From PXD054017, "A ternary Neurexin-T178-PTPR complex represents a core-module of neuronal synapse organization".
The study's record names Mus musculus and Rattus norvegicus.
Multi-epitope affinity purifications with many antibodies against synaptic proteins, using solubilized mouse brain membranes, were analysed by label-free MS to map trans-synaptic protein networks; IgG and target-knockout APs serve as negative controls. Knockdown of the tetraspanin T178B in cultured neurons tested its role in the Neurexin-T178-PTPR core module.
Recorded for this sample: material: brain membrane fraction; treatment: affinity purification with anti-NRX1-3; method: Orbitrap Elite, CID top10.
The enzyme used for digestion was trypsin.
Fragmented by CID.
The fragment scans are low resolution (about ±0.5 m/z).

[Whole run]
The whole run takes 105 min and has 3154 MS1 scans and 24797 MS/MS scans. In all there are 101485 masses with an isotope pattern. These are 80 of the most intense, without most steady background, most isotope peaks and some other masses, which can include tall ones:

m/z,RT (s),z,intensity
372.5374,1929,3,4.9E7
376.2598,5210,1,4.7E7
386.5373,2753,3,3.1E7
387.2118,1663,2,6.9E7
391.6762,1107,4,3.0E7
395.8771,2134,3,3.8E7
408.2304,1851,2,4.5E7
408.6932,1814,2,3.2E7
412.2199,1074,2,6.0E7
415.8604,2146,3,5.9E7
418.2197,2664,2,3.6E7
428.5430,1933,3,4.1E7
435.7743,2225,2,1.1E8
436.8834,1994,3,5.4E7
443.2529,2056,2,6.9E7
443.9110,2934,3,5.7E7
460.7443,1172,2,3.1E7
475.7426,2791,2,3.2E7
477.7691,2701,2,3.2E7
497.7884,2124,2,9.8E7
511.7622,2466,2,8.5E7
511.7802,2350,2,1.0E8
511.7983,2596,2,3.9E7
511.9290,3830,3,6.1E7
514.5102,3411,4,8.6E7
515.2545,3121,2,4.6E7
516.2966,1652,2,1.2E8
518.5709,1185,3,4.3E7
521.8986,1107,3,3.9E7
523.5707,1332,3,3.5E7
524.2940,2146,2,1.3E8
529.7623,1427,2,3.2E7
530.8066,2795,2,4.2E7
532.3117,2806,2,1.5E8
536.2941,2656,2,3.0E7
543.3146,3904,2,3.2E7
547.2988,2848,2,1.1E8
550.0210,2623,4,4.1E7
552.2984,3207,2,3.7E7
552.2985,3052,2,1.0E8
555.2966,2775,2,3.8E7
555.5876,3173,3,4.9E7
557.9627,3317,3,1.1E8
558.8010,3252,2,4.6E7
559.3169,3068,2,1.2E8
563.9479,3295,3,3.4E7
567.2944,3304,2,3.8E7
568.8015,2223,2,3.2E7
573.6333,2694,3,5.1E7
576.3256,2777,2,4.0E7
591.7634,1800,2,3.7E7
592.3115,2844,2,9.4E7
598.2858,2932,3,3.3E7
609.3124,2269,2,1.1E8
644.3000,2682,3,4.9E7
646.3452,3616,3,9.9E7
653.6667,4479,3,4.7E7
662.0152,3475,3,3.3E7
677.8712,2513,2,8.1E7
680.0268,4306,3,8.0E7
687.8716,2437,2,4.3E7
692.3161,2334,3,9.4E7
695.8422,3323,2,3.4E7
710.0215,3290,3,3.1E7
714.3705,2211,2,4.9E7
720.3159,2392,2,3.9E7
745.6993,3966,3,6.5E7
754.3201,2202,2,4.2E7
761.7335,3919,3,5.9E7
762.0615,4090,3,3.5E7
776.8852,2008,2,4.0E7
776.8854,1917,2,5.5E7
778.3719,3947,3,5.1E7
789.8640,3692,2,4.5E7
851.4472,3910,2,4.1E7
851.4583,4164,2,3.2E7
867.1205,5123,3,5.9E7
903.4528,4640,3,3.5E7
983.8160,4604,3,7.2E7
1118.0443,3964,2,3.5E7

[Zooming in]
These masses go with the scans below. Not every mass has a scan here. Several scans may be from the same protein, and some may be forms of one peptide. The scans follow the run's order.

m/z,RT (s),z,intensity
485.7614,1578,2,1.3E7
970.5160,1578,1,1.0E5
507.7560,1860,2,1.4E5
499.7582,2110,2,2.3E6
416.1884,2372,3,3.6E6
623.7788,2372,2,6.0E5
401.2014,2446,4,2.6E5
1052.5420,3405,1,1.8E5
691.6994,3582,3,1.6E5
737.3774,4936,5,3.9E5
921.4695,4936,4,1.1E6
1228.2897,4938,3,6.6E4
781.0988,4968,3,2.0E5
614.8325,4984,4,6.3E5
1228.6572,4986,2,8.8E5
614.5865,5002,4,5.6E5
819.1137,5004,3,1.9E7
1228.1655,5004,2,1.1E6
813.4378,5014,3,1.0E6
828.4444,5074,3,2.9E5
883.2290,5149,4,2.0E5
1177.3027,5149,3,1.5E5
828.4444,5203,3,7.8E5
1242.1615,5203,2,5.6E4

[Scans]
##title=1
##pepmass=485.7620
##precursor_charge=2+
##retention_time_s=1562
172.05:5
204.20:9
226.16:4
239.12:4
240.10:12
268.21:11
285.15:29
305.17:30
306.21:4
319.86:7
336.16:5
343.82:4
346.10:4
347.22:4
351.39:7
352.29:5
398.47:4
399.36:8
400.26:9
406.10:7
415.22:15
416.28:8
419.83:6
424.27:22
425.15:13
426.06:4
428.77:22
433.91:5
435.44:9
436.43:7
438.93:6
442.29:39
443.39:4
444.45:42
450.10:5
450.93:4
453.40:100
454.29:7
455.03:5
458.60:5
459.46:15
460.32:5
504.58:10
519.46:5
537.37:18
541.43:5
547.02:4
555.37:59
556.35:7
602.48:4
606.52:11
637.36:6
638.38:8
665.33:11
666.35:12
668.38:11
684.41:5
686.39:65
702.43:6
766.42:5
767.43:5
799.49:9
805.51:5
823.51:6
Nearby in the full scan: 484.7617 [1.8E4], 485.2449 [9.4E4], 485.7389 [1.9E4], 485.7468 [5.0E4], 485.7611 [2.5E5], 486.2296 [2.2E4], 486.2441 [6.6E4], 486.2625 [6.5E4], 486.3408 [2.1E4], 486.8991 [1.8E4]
Fragment ions: 172.05 [b2]; 204.20 [y2]; 268.21 [b3-NH3]; 285.15 [b3]; 305.17 [y3]; 400.26 [y7 2+]; 416.28 [b4]; 424.27 [y4-H2O]; 428.77 [y8 2+]; 442.29 [y4]; 443.39 [y4 iso1]; 537.37 [y5-H2O]; 555.37 [y5]; 556.35 [y5 iso1]; 638.38 [a6]; 666.35 [b6]; 668.38 [y6-H2O]; 686.39 [y6]; 767.43 [b7]; 799.49 [y7]
Candidate sequences:
- NGLMLHTGK (confidence 0.99)
From: Neurexin-1 (Nrxn1, Q9CS84) (or a close relative)

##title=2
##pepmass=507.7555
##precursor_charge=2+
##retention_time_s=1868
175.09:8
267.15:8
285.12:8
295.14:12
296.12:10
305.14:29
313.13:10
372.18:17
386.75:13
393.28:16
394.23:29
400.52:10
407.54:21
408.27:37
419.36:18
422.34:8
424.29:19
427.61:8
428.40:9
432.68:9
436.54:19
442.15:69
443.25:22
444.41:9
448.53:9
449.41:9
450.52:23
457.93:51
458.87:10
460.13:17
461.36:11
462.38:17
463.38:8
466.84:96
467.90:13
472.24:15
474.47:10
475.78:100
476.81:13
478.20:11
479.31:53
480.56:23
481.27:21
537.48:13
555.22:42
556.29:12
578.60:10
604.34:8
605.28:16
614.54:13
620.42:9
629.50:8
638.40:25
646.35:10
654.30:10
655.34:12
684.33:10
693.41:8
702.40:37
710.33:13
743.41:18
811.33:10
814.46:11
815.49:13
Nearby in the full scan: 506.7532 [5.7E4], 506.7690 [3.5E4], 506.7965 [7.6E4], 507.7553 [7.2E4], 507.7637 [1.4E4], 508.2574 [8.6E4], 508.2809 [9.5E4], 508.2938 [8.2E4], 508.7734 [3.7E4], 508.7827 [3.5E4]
Relative to scan 1, the neutral mass is about 43.99 Da heavier. The peaks in common include that scan's y3, y4 and y5. Moved by the same mass: that scan's b4 to 460.13, b6 to 710.33, b7 to 811.33.
Fragment ions: 285.12 [a3]; 295.14 [b3-H2O]; 305.14 [y3]; 313.13 [b3]; 408.27 [y7 2+]; 427.61 [y8-H2O 2+]; 442.15 [y4]; 443.25 [y4 iso1]; 460.13 [b4]; 555.22 [y5]; 556.29 [y5 iso1]; 684.33 [y6-H2O]; 702.40 [y6]; 710.33 [b6]; 811.33 [b7]; 815.49 [y7]
Candidate sequences:
- (fo)-NGLM(ox)LHTGK (confidence 0.60)
From: Neurexin-1 (Nrxn1, Q9CS84) (or a close relative), if the peptide is right

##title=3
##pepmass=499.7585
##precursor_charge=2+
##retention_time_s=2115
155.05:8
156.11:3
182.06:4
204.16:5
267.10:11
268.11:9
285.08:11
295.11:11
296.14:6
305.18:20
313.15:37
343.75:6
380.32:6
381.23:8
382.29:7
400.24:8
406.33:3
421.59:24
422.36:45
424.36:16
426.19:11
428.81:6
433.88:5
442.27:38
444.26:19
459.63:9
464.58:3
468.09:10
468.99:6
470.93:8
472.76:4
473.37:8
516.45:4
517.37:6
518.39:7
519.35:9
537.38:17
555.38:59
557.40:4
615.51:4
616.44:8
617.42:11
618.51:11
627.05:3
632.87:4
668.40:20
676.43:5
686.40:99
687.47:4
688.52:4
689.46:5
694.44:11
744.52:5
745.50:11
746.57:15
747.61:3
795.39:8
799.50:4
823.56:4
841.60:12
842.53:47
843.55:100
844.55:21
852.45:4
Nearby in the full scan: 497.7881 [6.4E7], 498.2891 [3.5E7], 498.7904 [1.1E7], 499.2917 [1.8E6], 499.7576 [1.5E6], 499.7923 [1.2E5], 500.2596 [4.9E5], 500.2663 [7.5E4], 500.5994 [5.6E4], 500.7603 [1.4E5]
Compared with scan 1, this peptide measures about 27.99 Da heavier. The peaks in common include that scan's y2, y3, y4, y5, y6, y7, y7 2+ and y8 2+. Moved by the same mass: that scan's b3 to 313.15, b4 to 444.26, b6 to 694.44, b7 to 795.39.
Fragment ions: 182.06 [b2-H2O]; 204.16 [y2]; 285.08 [a3]; 295.11 [b3-H2O]; 305.18 [y3]; 313.15 [b3]; 343.75 [y6 2+]; 400.24 [y7 2+]; 426.19 [b4-H2O]; 428.81 [y8 2+]; 442.27 [y4]; 444.26 [b4]; 537.38 [y5-H2O]; 555.38 [y5]; 557.40 [b5]; 668.40 [y6-H2O]; 676.43 [b6-H2O]; 686.40 [y6]; 687.47 [y6 iso1]; 694.44 [b6]; 795.39 [b7]; 799.50 [y7]; 852.45 [b8]
Candidate sequences:
- (fo)-NGLMLHTGK (confidence 0.85)
From: Neurexin-1 (Nrxn1, Q9CS84) (or a close relative)

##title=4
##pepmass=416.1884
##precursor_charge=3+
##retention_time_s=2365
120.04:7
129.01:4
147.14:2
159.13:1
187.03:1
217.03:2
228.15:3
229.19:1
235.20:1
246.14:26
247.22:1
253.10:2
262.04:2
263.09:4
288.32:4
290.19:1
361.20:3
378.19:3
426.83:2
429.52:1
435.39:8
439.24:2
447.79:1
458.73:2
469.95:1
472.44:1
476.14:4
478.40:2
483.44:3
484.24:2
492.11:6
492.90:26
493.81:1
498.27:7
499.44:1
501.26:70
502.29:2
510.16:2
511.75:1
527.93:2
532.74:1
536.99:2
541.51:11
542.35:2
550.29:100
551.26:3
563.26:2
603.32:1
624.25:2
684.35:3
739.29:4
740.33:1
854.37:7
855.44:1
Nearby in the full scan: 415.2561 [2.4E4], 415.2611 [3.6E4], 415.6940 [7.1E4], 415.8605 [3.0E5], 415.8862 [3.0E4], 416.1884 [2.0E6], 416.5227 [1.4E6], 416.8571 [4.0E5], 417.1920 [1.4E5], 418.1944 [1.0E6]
Fragment ions: 129.01 [y1-H2O]; 228.15 [y2-H2O]; 246.14 [y2]; 263.09 [b2]; 361.20 [y3]; 492.90 [y8 2+]; 498.27 [y4]; 499.44 [y4 iso1]; 501.26 [b8 2+]; 541.51 [y9-H2O 2+ or b9-H2O 2+]; 550.29 [y9 2+]; 684.35 [y5]
Candidate sequences:
- FN(deam)DNAWHDVK (confidence 0.85)
- FNDN(deam)AWHDVK (confidence 0.15)
Same sequence; the site is what is uncertain.
From: Neurexin-1 (Nrxn1, Q9CS84) (or a close relative)

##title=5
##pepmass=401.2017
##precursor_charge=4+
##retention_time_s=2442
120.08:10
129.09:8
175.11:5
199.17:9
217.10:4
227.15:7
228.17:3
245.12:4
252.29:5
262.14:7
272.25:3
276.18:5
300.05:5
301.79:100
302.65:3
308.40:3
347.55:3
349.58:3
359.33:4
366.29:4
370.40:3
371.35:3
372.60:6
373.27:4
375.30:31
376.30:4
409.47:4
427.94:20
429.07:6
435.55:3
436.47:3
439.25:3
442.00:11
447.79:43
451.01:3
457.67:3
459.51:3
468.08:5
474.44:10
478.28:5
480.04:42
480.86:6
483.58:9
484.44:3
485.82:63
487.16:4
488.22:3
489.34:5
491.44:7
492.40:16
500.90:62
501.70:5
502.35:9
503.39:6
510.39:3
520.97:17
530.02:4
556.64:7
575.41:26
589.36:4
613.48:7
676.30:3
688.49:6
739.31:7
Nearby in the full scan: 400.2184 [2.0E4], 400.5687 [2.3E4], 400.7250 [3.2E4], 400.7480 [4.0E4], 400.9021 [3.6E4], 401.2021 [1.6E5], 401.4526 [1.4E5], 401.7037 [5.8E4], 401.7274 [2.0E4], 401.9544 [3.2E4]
Fragment ions: 120.08 [immonium F]; 175.11 [y1]; 262.14 [b2]; 276.18 [y2]; 301.79 [y5 2+]; 375.30 [y3]; 376.30 [y3 iso1]; 427.94 [y7 2+]; 442.00 [y11-H2O 3+ or y11-NH3 3+]; 447.79 [y11 3+]; 485.82 [y12 3+]; 500.90 [b8 2+]; 520.97 [y8 2+]
Candidate sequences:
- FNDNAWHDVKVTR (confidence 0.99)
From: Neurexin-1 (Nrxn1, Q9CS84) (or a close relative)

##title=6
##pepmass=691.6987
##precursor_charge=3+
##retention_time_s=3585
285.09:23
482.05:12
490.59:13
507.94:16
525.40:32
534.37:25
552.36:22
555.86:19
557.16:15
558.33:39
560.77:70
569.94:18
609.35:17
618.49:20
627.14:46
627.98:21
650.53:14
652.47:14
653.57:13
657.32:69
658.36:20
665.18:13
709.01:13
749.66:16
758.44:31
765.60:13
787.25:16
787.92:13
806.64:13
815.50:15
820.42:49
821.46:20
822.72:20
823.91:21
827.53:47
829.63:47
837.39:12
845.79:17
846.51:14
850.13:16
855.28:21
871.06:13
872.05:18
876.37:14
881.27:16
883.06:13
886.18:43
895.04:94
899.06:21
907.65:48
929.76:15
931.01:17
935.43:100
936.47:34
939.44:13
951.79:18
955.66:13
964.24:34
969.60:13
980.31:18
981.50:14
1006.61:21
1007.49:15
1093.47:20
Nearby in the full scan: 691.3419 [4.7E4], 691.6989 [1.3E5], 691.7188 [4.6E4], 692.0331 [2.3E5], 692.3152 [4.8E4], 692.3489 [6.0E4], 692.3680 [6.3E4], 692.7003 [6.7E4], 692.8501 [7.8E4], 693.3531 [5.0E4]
Fragment ions: 285.09 [b3]; 490.59 [b9 2+]; 525.40 [b10-H2O 2+]; 534.37 [b10 2+]; 558.33 [y5]; 560.77 [b11-H2O 2+]; 569.94 [b11 2+]; 627.14 [b12 2+]; 657.32 [y6]; 658.36 [y6 iso1]; 709.01 [b13 2+]; 758.44 [b14 2+]; 815.50 [b15 2+]; 820.42 [y7]; 821.46 [y7 iso1]; 829.63 [y15 2+]; 872.05 [b16 2+]; 895.04 [y16 2+]; 907.65 [b17 2+]; 935.43 [y8]; 936.47 [y8 iso1]; 964.24 [b18 2+]; 980.31 [b9 or y18 2+]; 1006.61 [y9]; 1007.49 [y9 iso1]; 1093.47 [y10]
Candidate sequences:
- NGLMLHTGK(fo)SADYVNLALK (confidence 0.35)
- NGLMLHT(fo)GKSADYVNLALK (confidence 0.30)
- NGLMLHTGKS(fo)ADYVNLALK (confidence 0.25)
Same sequence; the site is what is uncertain.
From: Neurexin-1 (Nrxn1, Q9CS84)

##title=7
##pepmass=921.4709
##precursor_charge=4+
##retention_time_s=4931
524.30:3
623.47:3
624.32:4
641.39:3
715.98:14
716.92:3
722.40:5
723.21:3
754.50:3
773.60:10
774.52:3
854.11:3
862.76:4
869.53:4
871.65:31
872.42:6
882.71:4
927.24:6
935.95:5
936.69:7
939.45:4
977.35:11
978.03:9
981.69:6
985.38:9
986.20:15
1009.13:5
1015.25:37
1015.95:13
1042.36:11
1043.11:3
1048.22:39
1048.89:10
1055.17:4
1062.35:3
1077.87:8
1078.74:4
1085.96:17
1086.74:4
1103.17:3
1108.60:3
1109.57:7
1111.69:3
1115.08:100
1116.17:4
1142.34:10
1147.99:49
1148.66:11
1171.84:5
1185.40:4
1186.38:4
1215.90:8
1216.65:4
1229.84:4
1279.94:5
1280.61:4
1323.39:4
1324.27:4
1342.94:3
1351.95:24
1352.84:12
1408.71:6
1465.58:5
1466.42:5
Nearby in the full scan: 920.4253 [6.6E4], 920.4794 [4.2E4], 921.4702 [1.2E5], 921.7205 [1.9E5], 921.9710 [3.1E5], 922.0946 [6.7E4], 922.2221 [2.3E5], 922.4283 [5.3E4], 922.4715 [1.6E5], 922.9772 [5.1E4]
Fragment ions: 524.30 [b6-H2O]; 624.32 [b7-NH3]; 641.39 [b7]; 715.98 [y12 2+]; 754.50 [b8]; 773.60 [y13 2+]; 869.53 [y7]; 871.65 [y15 2+]; 977.35 [y27 3+]; 981.69 [b10]; 985.38 [y17 2+]; 1015.25 [y28 3+]; 1042.36 [y18 2+]; 1048.22 [y29 3+]; 1077.87 [y19 2+]; 1085.96 [y30 3+]; 1142.34 [y20 2+]; 1147.99 [y32 3+]; 1323.39 [y24 2+]; 1351.95 [y25 2+]
Candidate sequences:
- NGAVSLVINLGSGAFEALVEPVN(deam)GKFNDNAWHDVK (confidence 0.90)
- NGAVSLVINLGSGAFEALVEPVNGKFN(deam)DNAWHDVK (confidence 0.05)
Same sequence; the site is what is uncertain.
From: Neurexin-1 (Nrxn1, Q9CS84)

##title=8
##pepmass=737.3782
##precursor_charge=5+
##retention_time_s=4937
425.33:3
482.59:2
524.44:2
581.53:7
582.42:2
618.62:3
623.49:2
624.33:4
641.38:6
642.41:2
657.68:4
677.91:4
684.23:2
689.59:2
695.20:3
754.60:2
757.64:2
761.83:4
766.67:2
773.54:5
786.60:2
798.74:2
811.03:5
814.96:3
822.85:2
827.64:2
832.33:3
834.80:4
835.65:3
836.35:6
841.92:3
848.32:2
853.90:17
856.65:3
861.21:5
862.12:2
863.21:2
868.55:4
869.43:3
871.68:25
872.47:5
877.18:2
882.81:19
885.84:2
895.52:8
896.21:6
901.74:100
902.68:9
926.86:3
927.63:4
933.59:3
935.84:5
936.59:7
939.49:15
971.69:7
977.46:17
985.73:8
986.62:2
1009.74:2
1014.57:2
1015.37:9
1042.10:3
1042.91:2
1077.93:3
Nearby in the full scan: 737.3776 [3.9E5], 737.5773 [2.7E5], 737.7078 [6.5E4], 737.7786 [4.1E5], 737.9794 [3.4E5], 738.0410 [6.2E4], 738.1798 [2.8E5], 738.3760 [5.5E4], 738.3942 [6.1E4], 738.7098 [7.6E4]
Same neutral mass as scan 7, in a different charge state and at about the same time. The peaks in common include that scan's b7, y15 2+ and y27 3+.
Fragment ions: 641.38 [b7]; 642.41 [b7 iso1]; 853.90 [y23 3+]; 868.55 [b9]; 871.68 [y15 2+]; 882.81 [y24 3+]; 895.52 [y25-H2O 3+]; 901.74 [y25 3+]; 939.49 [y26 3+]; 977.46 [y27 3+]
Candidate sequences:
- NGAVSLVINLGSGAFEALVEPVN(deam)GKFNDNAWHDVK (confidence 0.80)
- NGAVSLVINLGSGAFEALVEPVNGKFN(deam)DNAWHDVK (confidence 0.15)
Same sequence; the site is what is uncertain.
From: Neurexin-1 (Nrxn1, Q9CS84)

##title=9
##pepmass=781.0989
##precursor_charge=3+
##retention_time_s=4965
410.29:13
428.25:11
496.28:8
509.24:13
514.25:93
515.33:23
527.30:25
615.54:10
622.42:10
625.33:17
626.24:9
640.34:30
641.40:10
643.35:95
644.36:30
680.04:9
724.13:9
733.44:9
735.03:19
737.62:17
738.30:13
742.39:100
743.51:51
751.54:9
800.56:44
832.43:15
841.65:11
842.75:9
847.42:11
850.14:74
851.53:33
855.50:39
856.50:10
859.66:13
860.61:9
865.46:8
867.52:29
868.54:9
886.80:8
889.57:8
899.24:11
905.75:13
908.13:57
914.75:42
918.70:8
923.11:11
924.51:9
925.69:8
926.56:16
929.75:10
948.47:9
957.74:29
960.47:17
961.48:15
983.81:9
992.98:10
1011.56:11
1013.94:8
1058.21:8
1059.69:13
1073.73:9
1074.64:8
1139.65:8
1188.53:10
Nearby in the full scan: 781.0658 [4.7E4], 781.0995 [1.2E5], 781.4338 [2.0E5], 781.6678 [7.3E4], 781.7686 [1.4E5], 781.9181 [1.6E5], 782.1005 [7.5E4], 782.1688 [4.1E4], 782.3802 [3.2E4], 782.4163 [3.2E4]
Fragment ions: 428.25 [b5]; 496.28 [y5-H2O]; 514.25 [y5]; 515.33 [y5 iso1]; 527.30 [b6]; 622.42 [b7-H2O]; 625.33 [y6-H2O]; 626.24 [y6-H2O iso1]; 640.34 [b7]; 641.40 [b7 iso1]; 643.35 [y6]; 644.36 [y6 iso1]; 735.03 [b16-H2O 2+]; 742.39 [y7]; 743.51 [y7 iso1]; 800.56 [b17 2+]; 850.14 [b18 2+]; 851.53 [y17 2+]; 855.50 [y8]; 856.50 [y8 iso1]; 867.52 [b9]; 868.54 [b9 iso1]; 908.13 [y18 2+]; 914.75 [b19 2+]; 924.51 [b10]; 926.56 [y9]; 957.74 [y19 2+]; 1011.56 [b11]; 1139.65 [b13]
Candidate sequences:
- GAVSLVINLGSGAFEALVEPVNGK (confidence 0.50)
- GAVSLVINLGSGAFEAIVEPVNGK (confidence 0.50)
The I/L forms fit the peaks equally well.
From: Neurexin-1 (Nrxn1, Q9CS84) (or a close relative)

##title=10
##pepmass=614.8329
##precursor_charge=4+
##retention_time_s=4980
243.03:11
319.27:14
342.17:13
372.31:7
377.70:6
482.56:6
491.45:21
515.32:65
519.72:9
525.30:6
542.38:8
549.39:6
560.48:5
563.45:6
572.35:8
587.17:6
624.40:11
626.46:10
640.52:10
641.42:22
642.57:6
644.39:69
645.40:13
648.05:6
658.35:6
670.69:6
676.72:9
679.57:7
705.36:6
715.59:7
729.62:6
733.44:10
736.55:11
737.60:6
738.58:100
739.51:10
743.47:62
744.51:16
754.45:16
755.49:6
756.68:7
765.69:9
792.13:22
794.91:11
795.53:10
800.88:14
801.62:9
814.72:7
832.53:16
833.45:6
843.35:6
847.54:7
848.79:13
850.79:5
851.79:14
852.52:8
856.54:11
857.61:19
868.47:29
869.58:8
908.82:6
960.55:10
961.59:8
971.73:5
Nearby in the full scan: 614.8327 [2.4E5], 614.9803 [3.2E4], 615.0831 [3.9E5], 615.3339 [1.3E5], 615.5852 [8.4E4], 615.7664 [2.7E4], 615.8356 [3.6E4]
Relative to scan 7, the neutral mass is about 1226.55 Da lighter. Recurring here: scan 7's b7 and b8. Moved by the same mass, divided by the ion's charge: scan 7's y17 2+ to 372.31 (y7 2+ here), y25 2+ to 738.58 (y15 2+ here).
Fragment ions: 319.27 [y3]; 342.17 [b4]; 372.31 [y7 2+]; 515.32 [y5]; 525.30 [b6-NH3]; 542.38 [b6]; 563.45 [b12 2+]; 624.40 [b7-NH3]; 641.42 [b7]; 642.57 [b7 iso1]; 644.39 [y6]; 645.40 [y6 iso1]; 736.55 [b8-H2O]; 737.60 [b8-H2O iso1]; 738.58 [y15 2+]; 743.47 [y7]; 744.51 [y7 iso1]; 754.45 [b8]; 755.49 [b8 iso1]; 765.69 [b16 2+]; 792.13 [b17-H2O 2+]; 794.91 [y16 2+]; 800.88 [b17 2+]; 856.54 [y8]; 857.61 [b18 2+]; 868.47 [b9]; 869.58 [b9 iso1]; 971.73 [b20 2+]
Candidate sequences:
- NGAVSLVINLGSGAFEALVEPVN(deam)GK (confidence 0.95)
From: Neurexin-1 (Nrxn1, Q9CS84)

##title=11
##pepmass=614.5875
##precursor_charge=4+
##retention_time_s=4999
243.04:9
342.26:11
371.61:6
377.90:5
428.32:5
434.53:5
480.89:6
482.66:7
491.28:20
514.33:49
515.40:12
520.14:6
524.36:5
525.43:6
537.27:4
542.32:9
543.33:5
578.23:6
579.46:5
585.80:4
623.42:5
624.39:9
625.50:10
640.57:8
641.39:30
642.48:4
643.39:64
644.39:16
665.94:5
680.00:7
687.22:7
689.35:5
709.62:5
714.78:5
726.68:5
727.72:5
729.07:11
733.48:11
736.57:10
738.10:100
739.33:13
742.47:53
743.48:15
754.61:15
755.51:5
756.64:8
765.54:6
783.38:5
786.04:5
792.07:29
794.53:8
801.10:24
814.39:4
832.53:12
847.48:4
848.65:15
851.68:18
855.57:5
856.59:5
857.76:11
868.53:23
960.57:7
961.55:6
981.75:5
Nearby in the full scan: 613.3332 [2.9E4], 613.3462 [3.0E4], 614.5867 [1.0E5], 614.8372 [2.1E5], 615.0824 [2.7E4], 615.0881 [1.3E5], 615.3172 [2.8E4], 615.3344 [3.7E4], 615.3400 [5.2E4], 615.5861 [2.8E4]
Against scan 10, the neutral mass is about 0.98 Da lighter. Recurring here: that scan's b7, b8, b9, b16 2+, b17 2+, b18 2+, y15 2+ and y16 2+.
Fragment ions: 243.04 [b3]; 342.26 [b4]; 428.32 [y8 2+]; 514.33 [y5]; 515.40 [y5 iso1]; 524.36 [b6-H2O]; 542.32 [b6]; 623.42 [b7-H2O]; 624.39 [b7-NH3]; 641.39 [b7]; 642.48 [b7 iso1]; 643.39 [y6]; 644.39 [y6 iso1]; 665.94 [y13 2+]; 709.62 [y14 2+]; 729.07 [y15-H2O 2+]; 736.57 [b8-H2O]; 738.10 [y15 2+]; 742.47 [y7]; 743.48 [y7 iso1]; 754.61 [b8]; 755.51 [b8 iso1]; 756.64 [b16-H2O 2+]; 765.54 [b16 2+]; 792.07 [b17-H2O 2+]; 794.53 [y16 2+]; 801.10 [b17 2+]; 848.65 [b18-H2O 2+]; 851.68 [y17 2+]; 855.57 [y8]; 857.76 [b18 2+]; 868.53 [b9]; 981.75 [b10]
Candidate sequences:
- NGAVSLVINLGSGAFEALVEPVNGK (confidence 0.99)
From: Neurexin-1 (Nrxn1, Q9CS84)

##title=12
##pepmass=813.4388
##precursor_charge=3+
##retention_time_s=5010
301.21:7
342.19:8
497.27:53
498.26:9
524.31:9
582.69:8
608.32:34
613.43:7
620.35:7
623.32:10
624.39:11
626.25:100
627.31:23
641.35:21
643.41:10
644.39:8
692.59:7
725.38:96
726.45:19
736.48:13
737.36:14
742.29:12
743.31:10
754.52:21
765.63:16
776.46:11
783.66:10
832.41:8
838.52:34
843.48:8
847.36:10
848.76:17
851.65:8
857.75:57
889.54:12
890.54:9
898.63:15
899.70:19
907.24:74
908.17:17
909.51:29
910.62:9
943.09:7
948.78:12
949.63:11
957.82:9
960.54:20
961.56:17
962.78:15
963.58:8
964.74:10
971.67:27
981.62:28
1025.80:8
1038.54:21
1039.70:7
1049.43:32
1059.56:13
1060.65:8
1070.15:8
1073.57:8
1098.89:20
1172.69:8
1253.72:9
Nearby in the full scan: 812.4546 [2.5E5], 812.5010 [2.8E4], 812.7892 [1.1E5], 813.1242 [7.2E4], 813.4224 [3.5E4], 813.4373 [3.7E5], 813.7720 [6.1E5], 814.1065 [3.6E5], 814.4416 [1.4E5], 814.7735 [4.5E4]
Fragment ions: -
Candidate sequences: none found

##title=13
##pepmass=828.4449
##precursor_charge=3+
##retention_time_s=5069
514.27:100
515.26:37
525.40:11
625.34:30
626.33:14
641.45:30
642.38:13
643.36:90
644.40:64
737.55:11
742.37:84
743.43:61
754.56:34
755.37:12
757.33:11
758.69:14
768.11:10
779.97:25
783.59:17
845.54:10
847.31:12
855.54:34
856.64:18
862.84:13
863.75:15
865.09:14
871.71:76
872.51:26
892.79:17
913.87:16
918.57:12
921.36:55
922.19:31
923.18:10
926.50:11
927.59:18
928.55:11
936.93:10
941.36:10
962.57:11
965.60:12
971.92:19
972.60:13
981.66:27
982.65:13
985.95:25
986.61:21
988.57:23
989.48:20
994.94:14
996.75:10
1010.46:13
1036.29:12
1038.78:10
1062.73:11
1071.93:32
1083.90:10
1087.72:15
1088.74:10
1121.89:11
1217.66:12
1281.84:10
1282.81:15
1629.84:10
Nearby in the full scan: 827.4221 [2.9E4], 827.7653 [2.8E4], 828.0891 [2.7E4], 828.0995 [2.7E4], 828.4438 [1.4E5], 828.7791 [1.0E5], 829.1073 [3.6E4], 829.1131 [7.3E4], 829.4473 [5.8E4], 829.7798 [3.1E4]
Compared with scan 11, the neutral mass is about 27.99 Da heavier. Recurring here: scan 11's b7, b8, b10, y5, y6, y7 and y8. Shifted by that mass, divided by the ion's charge: scan 11's b18 2+ to 871.71.
Fragment ions: 514.27 [y5]; 515.26 [y5 iso1]; 625.34 [y6-H2O]; 641.45 [b7]; 642.38 [b7 iso1]; 643.36 [y6]; 742.37 [y7]; 754.56 [b8]; 755.37 [b8 iso1]; 855.54 [y8]; 856.64 [y8 iso1]; 871.71 [b18 2+]; 921.36 [b19 2+]; 926.50 [y9]; 962.57 [y19-H2O 2+]; 981.66 [b10]; 982.65 [b10 iso1]; 1038.78 [b11]; 1062.73 [y21-H2O 2+]; 1071.93 [y21 2+]; 1083.90 [b22 2+]; 1281.84 [b14]
Candidate sequences:
- NGAVSLVINLGS(fo)GAFEALVEPVNGK (confidence 0.80)
From: Neurexin-1 (Nrxn1, Q9CS84), if the peptide is right

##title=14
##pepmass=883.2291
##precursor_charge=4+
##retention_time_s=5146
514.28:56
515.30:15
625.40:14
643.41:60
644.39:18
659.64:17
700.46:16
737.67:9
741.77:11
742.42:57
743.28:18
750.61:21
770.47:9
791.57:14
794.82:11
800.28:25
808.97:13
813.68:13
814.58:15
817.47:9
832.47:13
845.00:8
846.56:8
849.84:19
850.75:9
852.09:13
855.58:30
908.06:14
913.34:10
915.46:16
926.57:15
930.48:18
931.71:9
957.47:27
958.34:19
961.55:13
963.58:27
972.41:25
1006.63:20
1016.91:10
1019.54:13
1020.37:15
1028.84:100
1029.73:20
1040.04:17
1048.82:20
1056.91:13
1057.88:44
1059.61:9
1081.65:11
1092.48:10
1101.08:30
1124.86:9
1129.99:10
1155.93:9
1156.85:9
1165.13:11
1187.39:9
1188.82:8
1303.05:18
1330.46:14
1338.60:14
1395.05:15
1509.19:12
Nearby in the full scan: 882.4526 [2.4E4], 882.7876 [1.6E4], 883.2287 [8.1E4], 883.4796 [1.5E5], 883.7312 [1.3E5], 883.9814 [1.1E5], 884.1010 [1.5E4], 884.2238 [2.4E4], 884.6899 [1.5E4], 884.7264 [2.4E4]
Compared with scan 11, the neutral mass is about 1074.57 Da heavier. Shared peaks include that scan's y5, y6, y7 and y8. Shifted by that mass, divided by the ion's charge: scan 11's b16 2+ to 1303.05 (b26 2+ here), b17 2+ to 1338.60 (b27 2+ here), b18 2+ to 1395.05 (b28 2+ here).
Fragment ions: 514.28 [y5]; 515.30 [y5 iso1]; 625.40 [y6-H2O]; 643.41 [y6]; 644.39 [y6 iso1]; 659.64 [b13 2+]; 742.42 [y7]; 743.28 [y7 iso1]; 808.97 [b16 2+]; 817.47 [b8-NH3]; 855.58 [y8]; 908.06 [y18 2+]; 926.57 [y9]; 930.48 [b9-NH3]; 957.47 [y19 2+]; 972.41 [b19 2+]; 1028.84 [b20 2+]; 1057.88 [y21 2+]; 1124.86 [y33 3+]; 1165.13 [b24 2+]; 1303.05 [b26 2+]; 1338.60 [b27 2+]; 1395.05 [b28 2+]; 1509.19 [b30 2+]
Candidate sequences:
- SADYVNLALKNGAVSLVINLGSGAFEALVEPVNGK (confidence 0.90)
From: Neurexin-1 (Nrxn1, Q9CS84)

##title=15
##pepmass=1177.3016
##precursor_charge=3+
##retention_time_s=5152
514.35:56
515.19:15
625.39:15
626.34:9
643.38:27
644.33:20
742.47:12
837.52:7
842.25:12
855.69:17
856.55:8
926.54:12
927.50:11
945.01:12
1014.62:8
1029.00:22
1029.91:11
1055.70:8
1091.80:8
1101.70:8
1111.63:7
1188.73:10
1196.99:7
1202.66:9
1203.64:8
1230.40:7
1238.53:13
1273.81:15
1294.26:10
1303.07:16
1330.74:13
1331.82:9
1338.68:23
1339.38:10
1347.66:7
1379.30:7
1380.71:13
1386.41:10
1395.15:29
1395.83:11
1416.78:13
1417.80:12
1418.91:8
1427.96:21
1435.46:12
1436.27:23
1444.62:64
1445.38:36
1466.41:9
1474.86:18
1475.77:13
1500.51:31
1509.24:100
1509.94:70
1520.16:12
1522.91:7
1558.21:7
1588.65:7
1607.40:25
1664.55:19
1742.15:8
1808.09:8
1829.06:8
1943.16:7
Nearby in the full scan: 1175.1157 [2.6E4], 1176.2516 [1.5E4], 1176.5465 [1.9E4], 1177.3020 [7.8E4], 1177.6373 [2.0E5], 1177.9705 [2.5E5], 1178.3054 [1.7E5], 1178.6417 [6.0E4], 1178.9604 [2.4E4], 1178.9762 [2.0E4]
The same neutral mass as scan 14, at another charge and at about the same time. Shared peaks include scan 14's b27 2+, b28 2+, b30 2+, y5, y6, y7, y8 and y9.
Fragment ions: 514.35 [y5]; 515.19 [y5 iso1]; 625.39 [y6-H2O]; 643.38 [y6]; 742.47 [y7]; 837.52 [y8-H2O]; 855.69 [y8]; 856.55 [y8 iso1]; 926.54 [y9]; 1029.00 [b20 2+]; 1055.70 [y10]; 1091.80 [b22-H2O 2+]; 1202.66 [y11]; 1203.64 [y11 iso1]; 1238.53 [b25 2+]; 1273.81 [y12]; 1303.07 [b26 2+]; 1330.74 [y13]; 1331.82 [y13 iso1]; 1338.68 [b27 2+]; 1395.15 [b28 2+]; 1416.78 [b14]; 1417.80 [y14]; 1418.91 [y14 iso1]; 1435.46 [b29-H2O 2+]; 1444.62 [b29 2+]; 1474.86 [y15]; 1475.77 [y15 iso1]; 1509.24 [b30 2+]; 1829.06 [b18]; 1943.16 [b19]
Candidate sequences:
- SADYVNLALKNGAVSLVINLGSGAFEALVEPVNGK (confidence 0.90)
From: Neurexin-1 (Nrxn1, Q9CS84)

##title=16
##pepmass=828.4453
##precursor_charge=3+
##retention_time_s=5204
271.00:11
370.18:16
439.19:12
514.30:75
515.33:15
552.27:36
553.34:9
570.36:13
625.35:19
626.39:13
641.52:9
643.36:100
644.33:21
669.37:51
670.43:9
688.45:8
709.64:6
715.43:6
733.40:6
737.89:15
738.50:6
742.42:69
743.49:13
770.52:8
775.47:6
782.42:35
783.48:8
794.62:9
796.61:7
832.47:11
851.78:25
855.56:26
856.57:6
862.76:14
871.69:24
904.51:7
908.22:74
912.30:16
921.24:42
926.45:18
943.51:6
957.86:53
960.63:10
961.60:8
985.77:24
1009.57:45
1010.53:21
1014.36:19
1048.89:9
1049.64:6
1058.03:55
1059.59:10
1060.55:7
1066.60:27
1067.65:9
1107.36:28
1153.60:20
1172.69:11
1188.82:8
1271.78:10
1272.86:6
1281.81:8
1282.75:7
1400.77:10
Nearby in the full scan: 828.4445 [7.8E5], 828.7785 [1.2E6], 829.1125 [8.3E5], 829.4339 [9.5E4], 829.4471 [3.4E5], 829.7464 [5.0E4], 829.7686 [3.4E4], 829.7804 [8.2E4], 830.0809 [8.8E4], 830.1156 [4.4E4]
Compared with scan 11, this peptide measures about 27.99 Da heavier. Shared peaks include that scan's y5, y6, y7, y8, y14 2+, y15 2+, y16 2+ and y17 2+. Moved by the same mass: scan 11's b3 to 271.00, b4 to 370.18, b6 to 570.36, b7 to 669.37, b8 to 782.42.
Fragment ions: 271.00 [b3]; 370.18 [b4]; 439.19 [b5-H2O]; 514.30 [y5]; 515.33 [y5 iso1]; 552.27 [b6-H2O]; 553.34 [b6-H2O iso1]; 570.36 [b6]; 625.35 [y6-H2O]; 641.52 [b14 2+]; 643.36 [y6]; 644.33 [y6 iso1]; 669.37 [b7]; 670.43 [b7 iso1]; 709.64 [y14 2+]; 737.89 [y15 2+]; 742.42 [y7]; 743.49 [y7 iso1]; 770.52 [b16-H2O 2+]; 782.42 [b8]; 783.48 [b8 iso1]; 794.62 [y16 2+]; 851.78 [y17 2+]; 855.56 [y8]; 856.57 [y8 iso1]; 871.69 [b18 2+]; 908.22 [y18 2+]; 921.24 [b19 2+]; 926.45 [y9]; 957.86 [y19 2+]; 985.77 [b20 2+]; 1009.57 [b10]; 1010.53 [b10 iso1]; 1014.36 [y20 2+]; 1058.03 [y21 2+]; 1066.60 [b11]; 1067.65 [b11 iso1]; 1107.36 [y22 2+]; 1153.60 [b12]; 1281.81 [b14]; 1282.75 [b14 iso1]
Candidate sequences:
- (fo)-NGAVSLVINLGSGAFEALVEPVNGK (confidence 0.85)
From: Neurexin-1 (Nrxn1, Q9CS84)

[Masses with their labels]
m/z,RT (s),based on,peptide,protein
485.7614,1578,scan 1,NGLMLHTGK,Nrxn1 (or a close relative)
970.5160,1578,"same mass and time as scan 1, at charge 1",NGLMLHTGK,Nrxn1 (or a close relative)
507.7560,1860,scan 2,(fo)-NGLM(ox)LHTGK (uncertain),"Nrxn1 (or a close relative), if the peptide is right"
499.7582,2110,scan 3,(fo)-NGLMLHTGK,Nrxn1 (or a close relative)
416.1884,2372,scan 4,FN(deam)DNAWHDVK (site uncertain),Nrxn1 (or a close relative)
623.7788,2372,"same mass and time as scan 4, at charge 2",FN(deam)DNAWHDVK (site uncertain),Nrxn1 (or a close relative)
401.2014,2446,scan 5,FNDNAWHDVKVTR,Nrxn1 (or a close relative)
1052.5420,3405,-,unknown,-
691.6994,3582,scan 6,NGLMLHTGK(fo)SADYVNLALK (site uncertain),Nrxn1
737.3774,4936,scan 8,NGAVSLVINLGSGAFEALVEPVN(deam)GKFNDNAWHDVK (site uncertain),Nrxn1
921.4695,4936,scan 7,NGAVSLVINLGSGAFEALVEPVN(deam)GKFNDNAWHDVK (site uncertain),Nrxn1
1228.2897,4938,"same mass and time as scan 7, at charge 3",NGAVSLVINLGSGAFEALVEPVN(deam)GKFNDNAWHDVK (site uncertain),Nrxn1
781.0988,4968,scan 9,GAVSLVINLGSGAFEALVEPVNGK (I or L uncertain),Nrxn1 (or a close relative)
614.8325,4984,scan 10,NGAVSLVINLGSGAFEALVEPVN(deam)GK,Nrxn1
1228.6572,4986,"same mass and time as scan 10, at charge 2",NGAVSLVINLGSGAFEALVEPVN(deam)GK,Nrxn1
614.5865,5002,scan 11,NGAVSLVINLGSGAFEALVEPVNGK,Nrxn1
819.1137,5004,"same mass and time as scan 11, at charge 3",NGAVSLVINLGSGAFEALVEPVNGK,Nrxn1
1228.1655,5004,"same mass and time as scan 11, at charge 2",NGAVSLVINLGSGAFEALVEPVNGK,Nrxn1
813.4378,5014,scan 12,unknown,-
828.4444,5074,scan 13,NGAVSLVINLGS(fo)GAFEALVEPVNGK (uncertain),"Nrxn1, if the peptide is right"
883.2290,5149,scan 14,SADYVNLALKNGAVSLVINLGSGAFEALVEPVNGK,Nrxn1
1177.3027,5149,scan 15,SADYVNLALKNGAVSLVINLGSGAFEALVEPVNGK,Nrxn1
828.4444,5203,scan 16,(fo)-NGAVSLVINLGSGAFEALVEPVNGK,Nrxn1
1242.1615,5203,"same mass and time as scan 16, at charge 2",(fo)-NGAVSLVINLGSGAFEALVEPVNGK,Nrxn1

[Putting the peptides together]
- Scans 1, 3, 4, 5, 6, 7, 8, 9, 10, 11, 14, 15 and 16: 8 peptides of Neurexin-1 (Nrxn1, Q9CS84). These scans cover residues 318-374 of its 1514 residues. 4 of the peptides could also come from a close relative. Scans 2 and 13 may belong here too.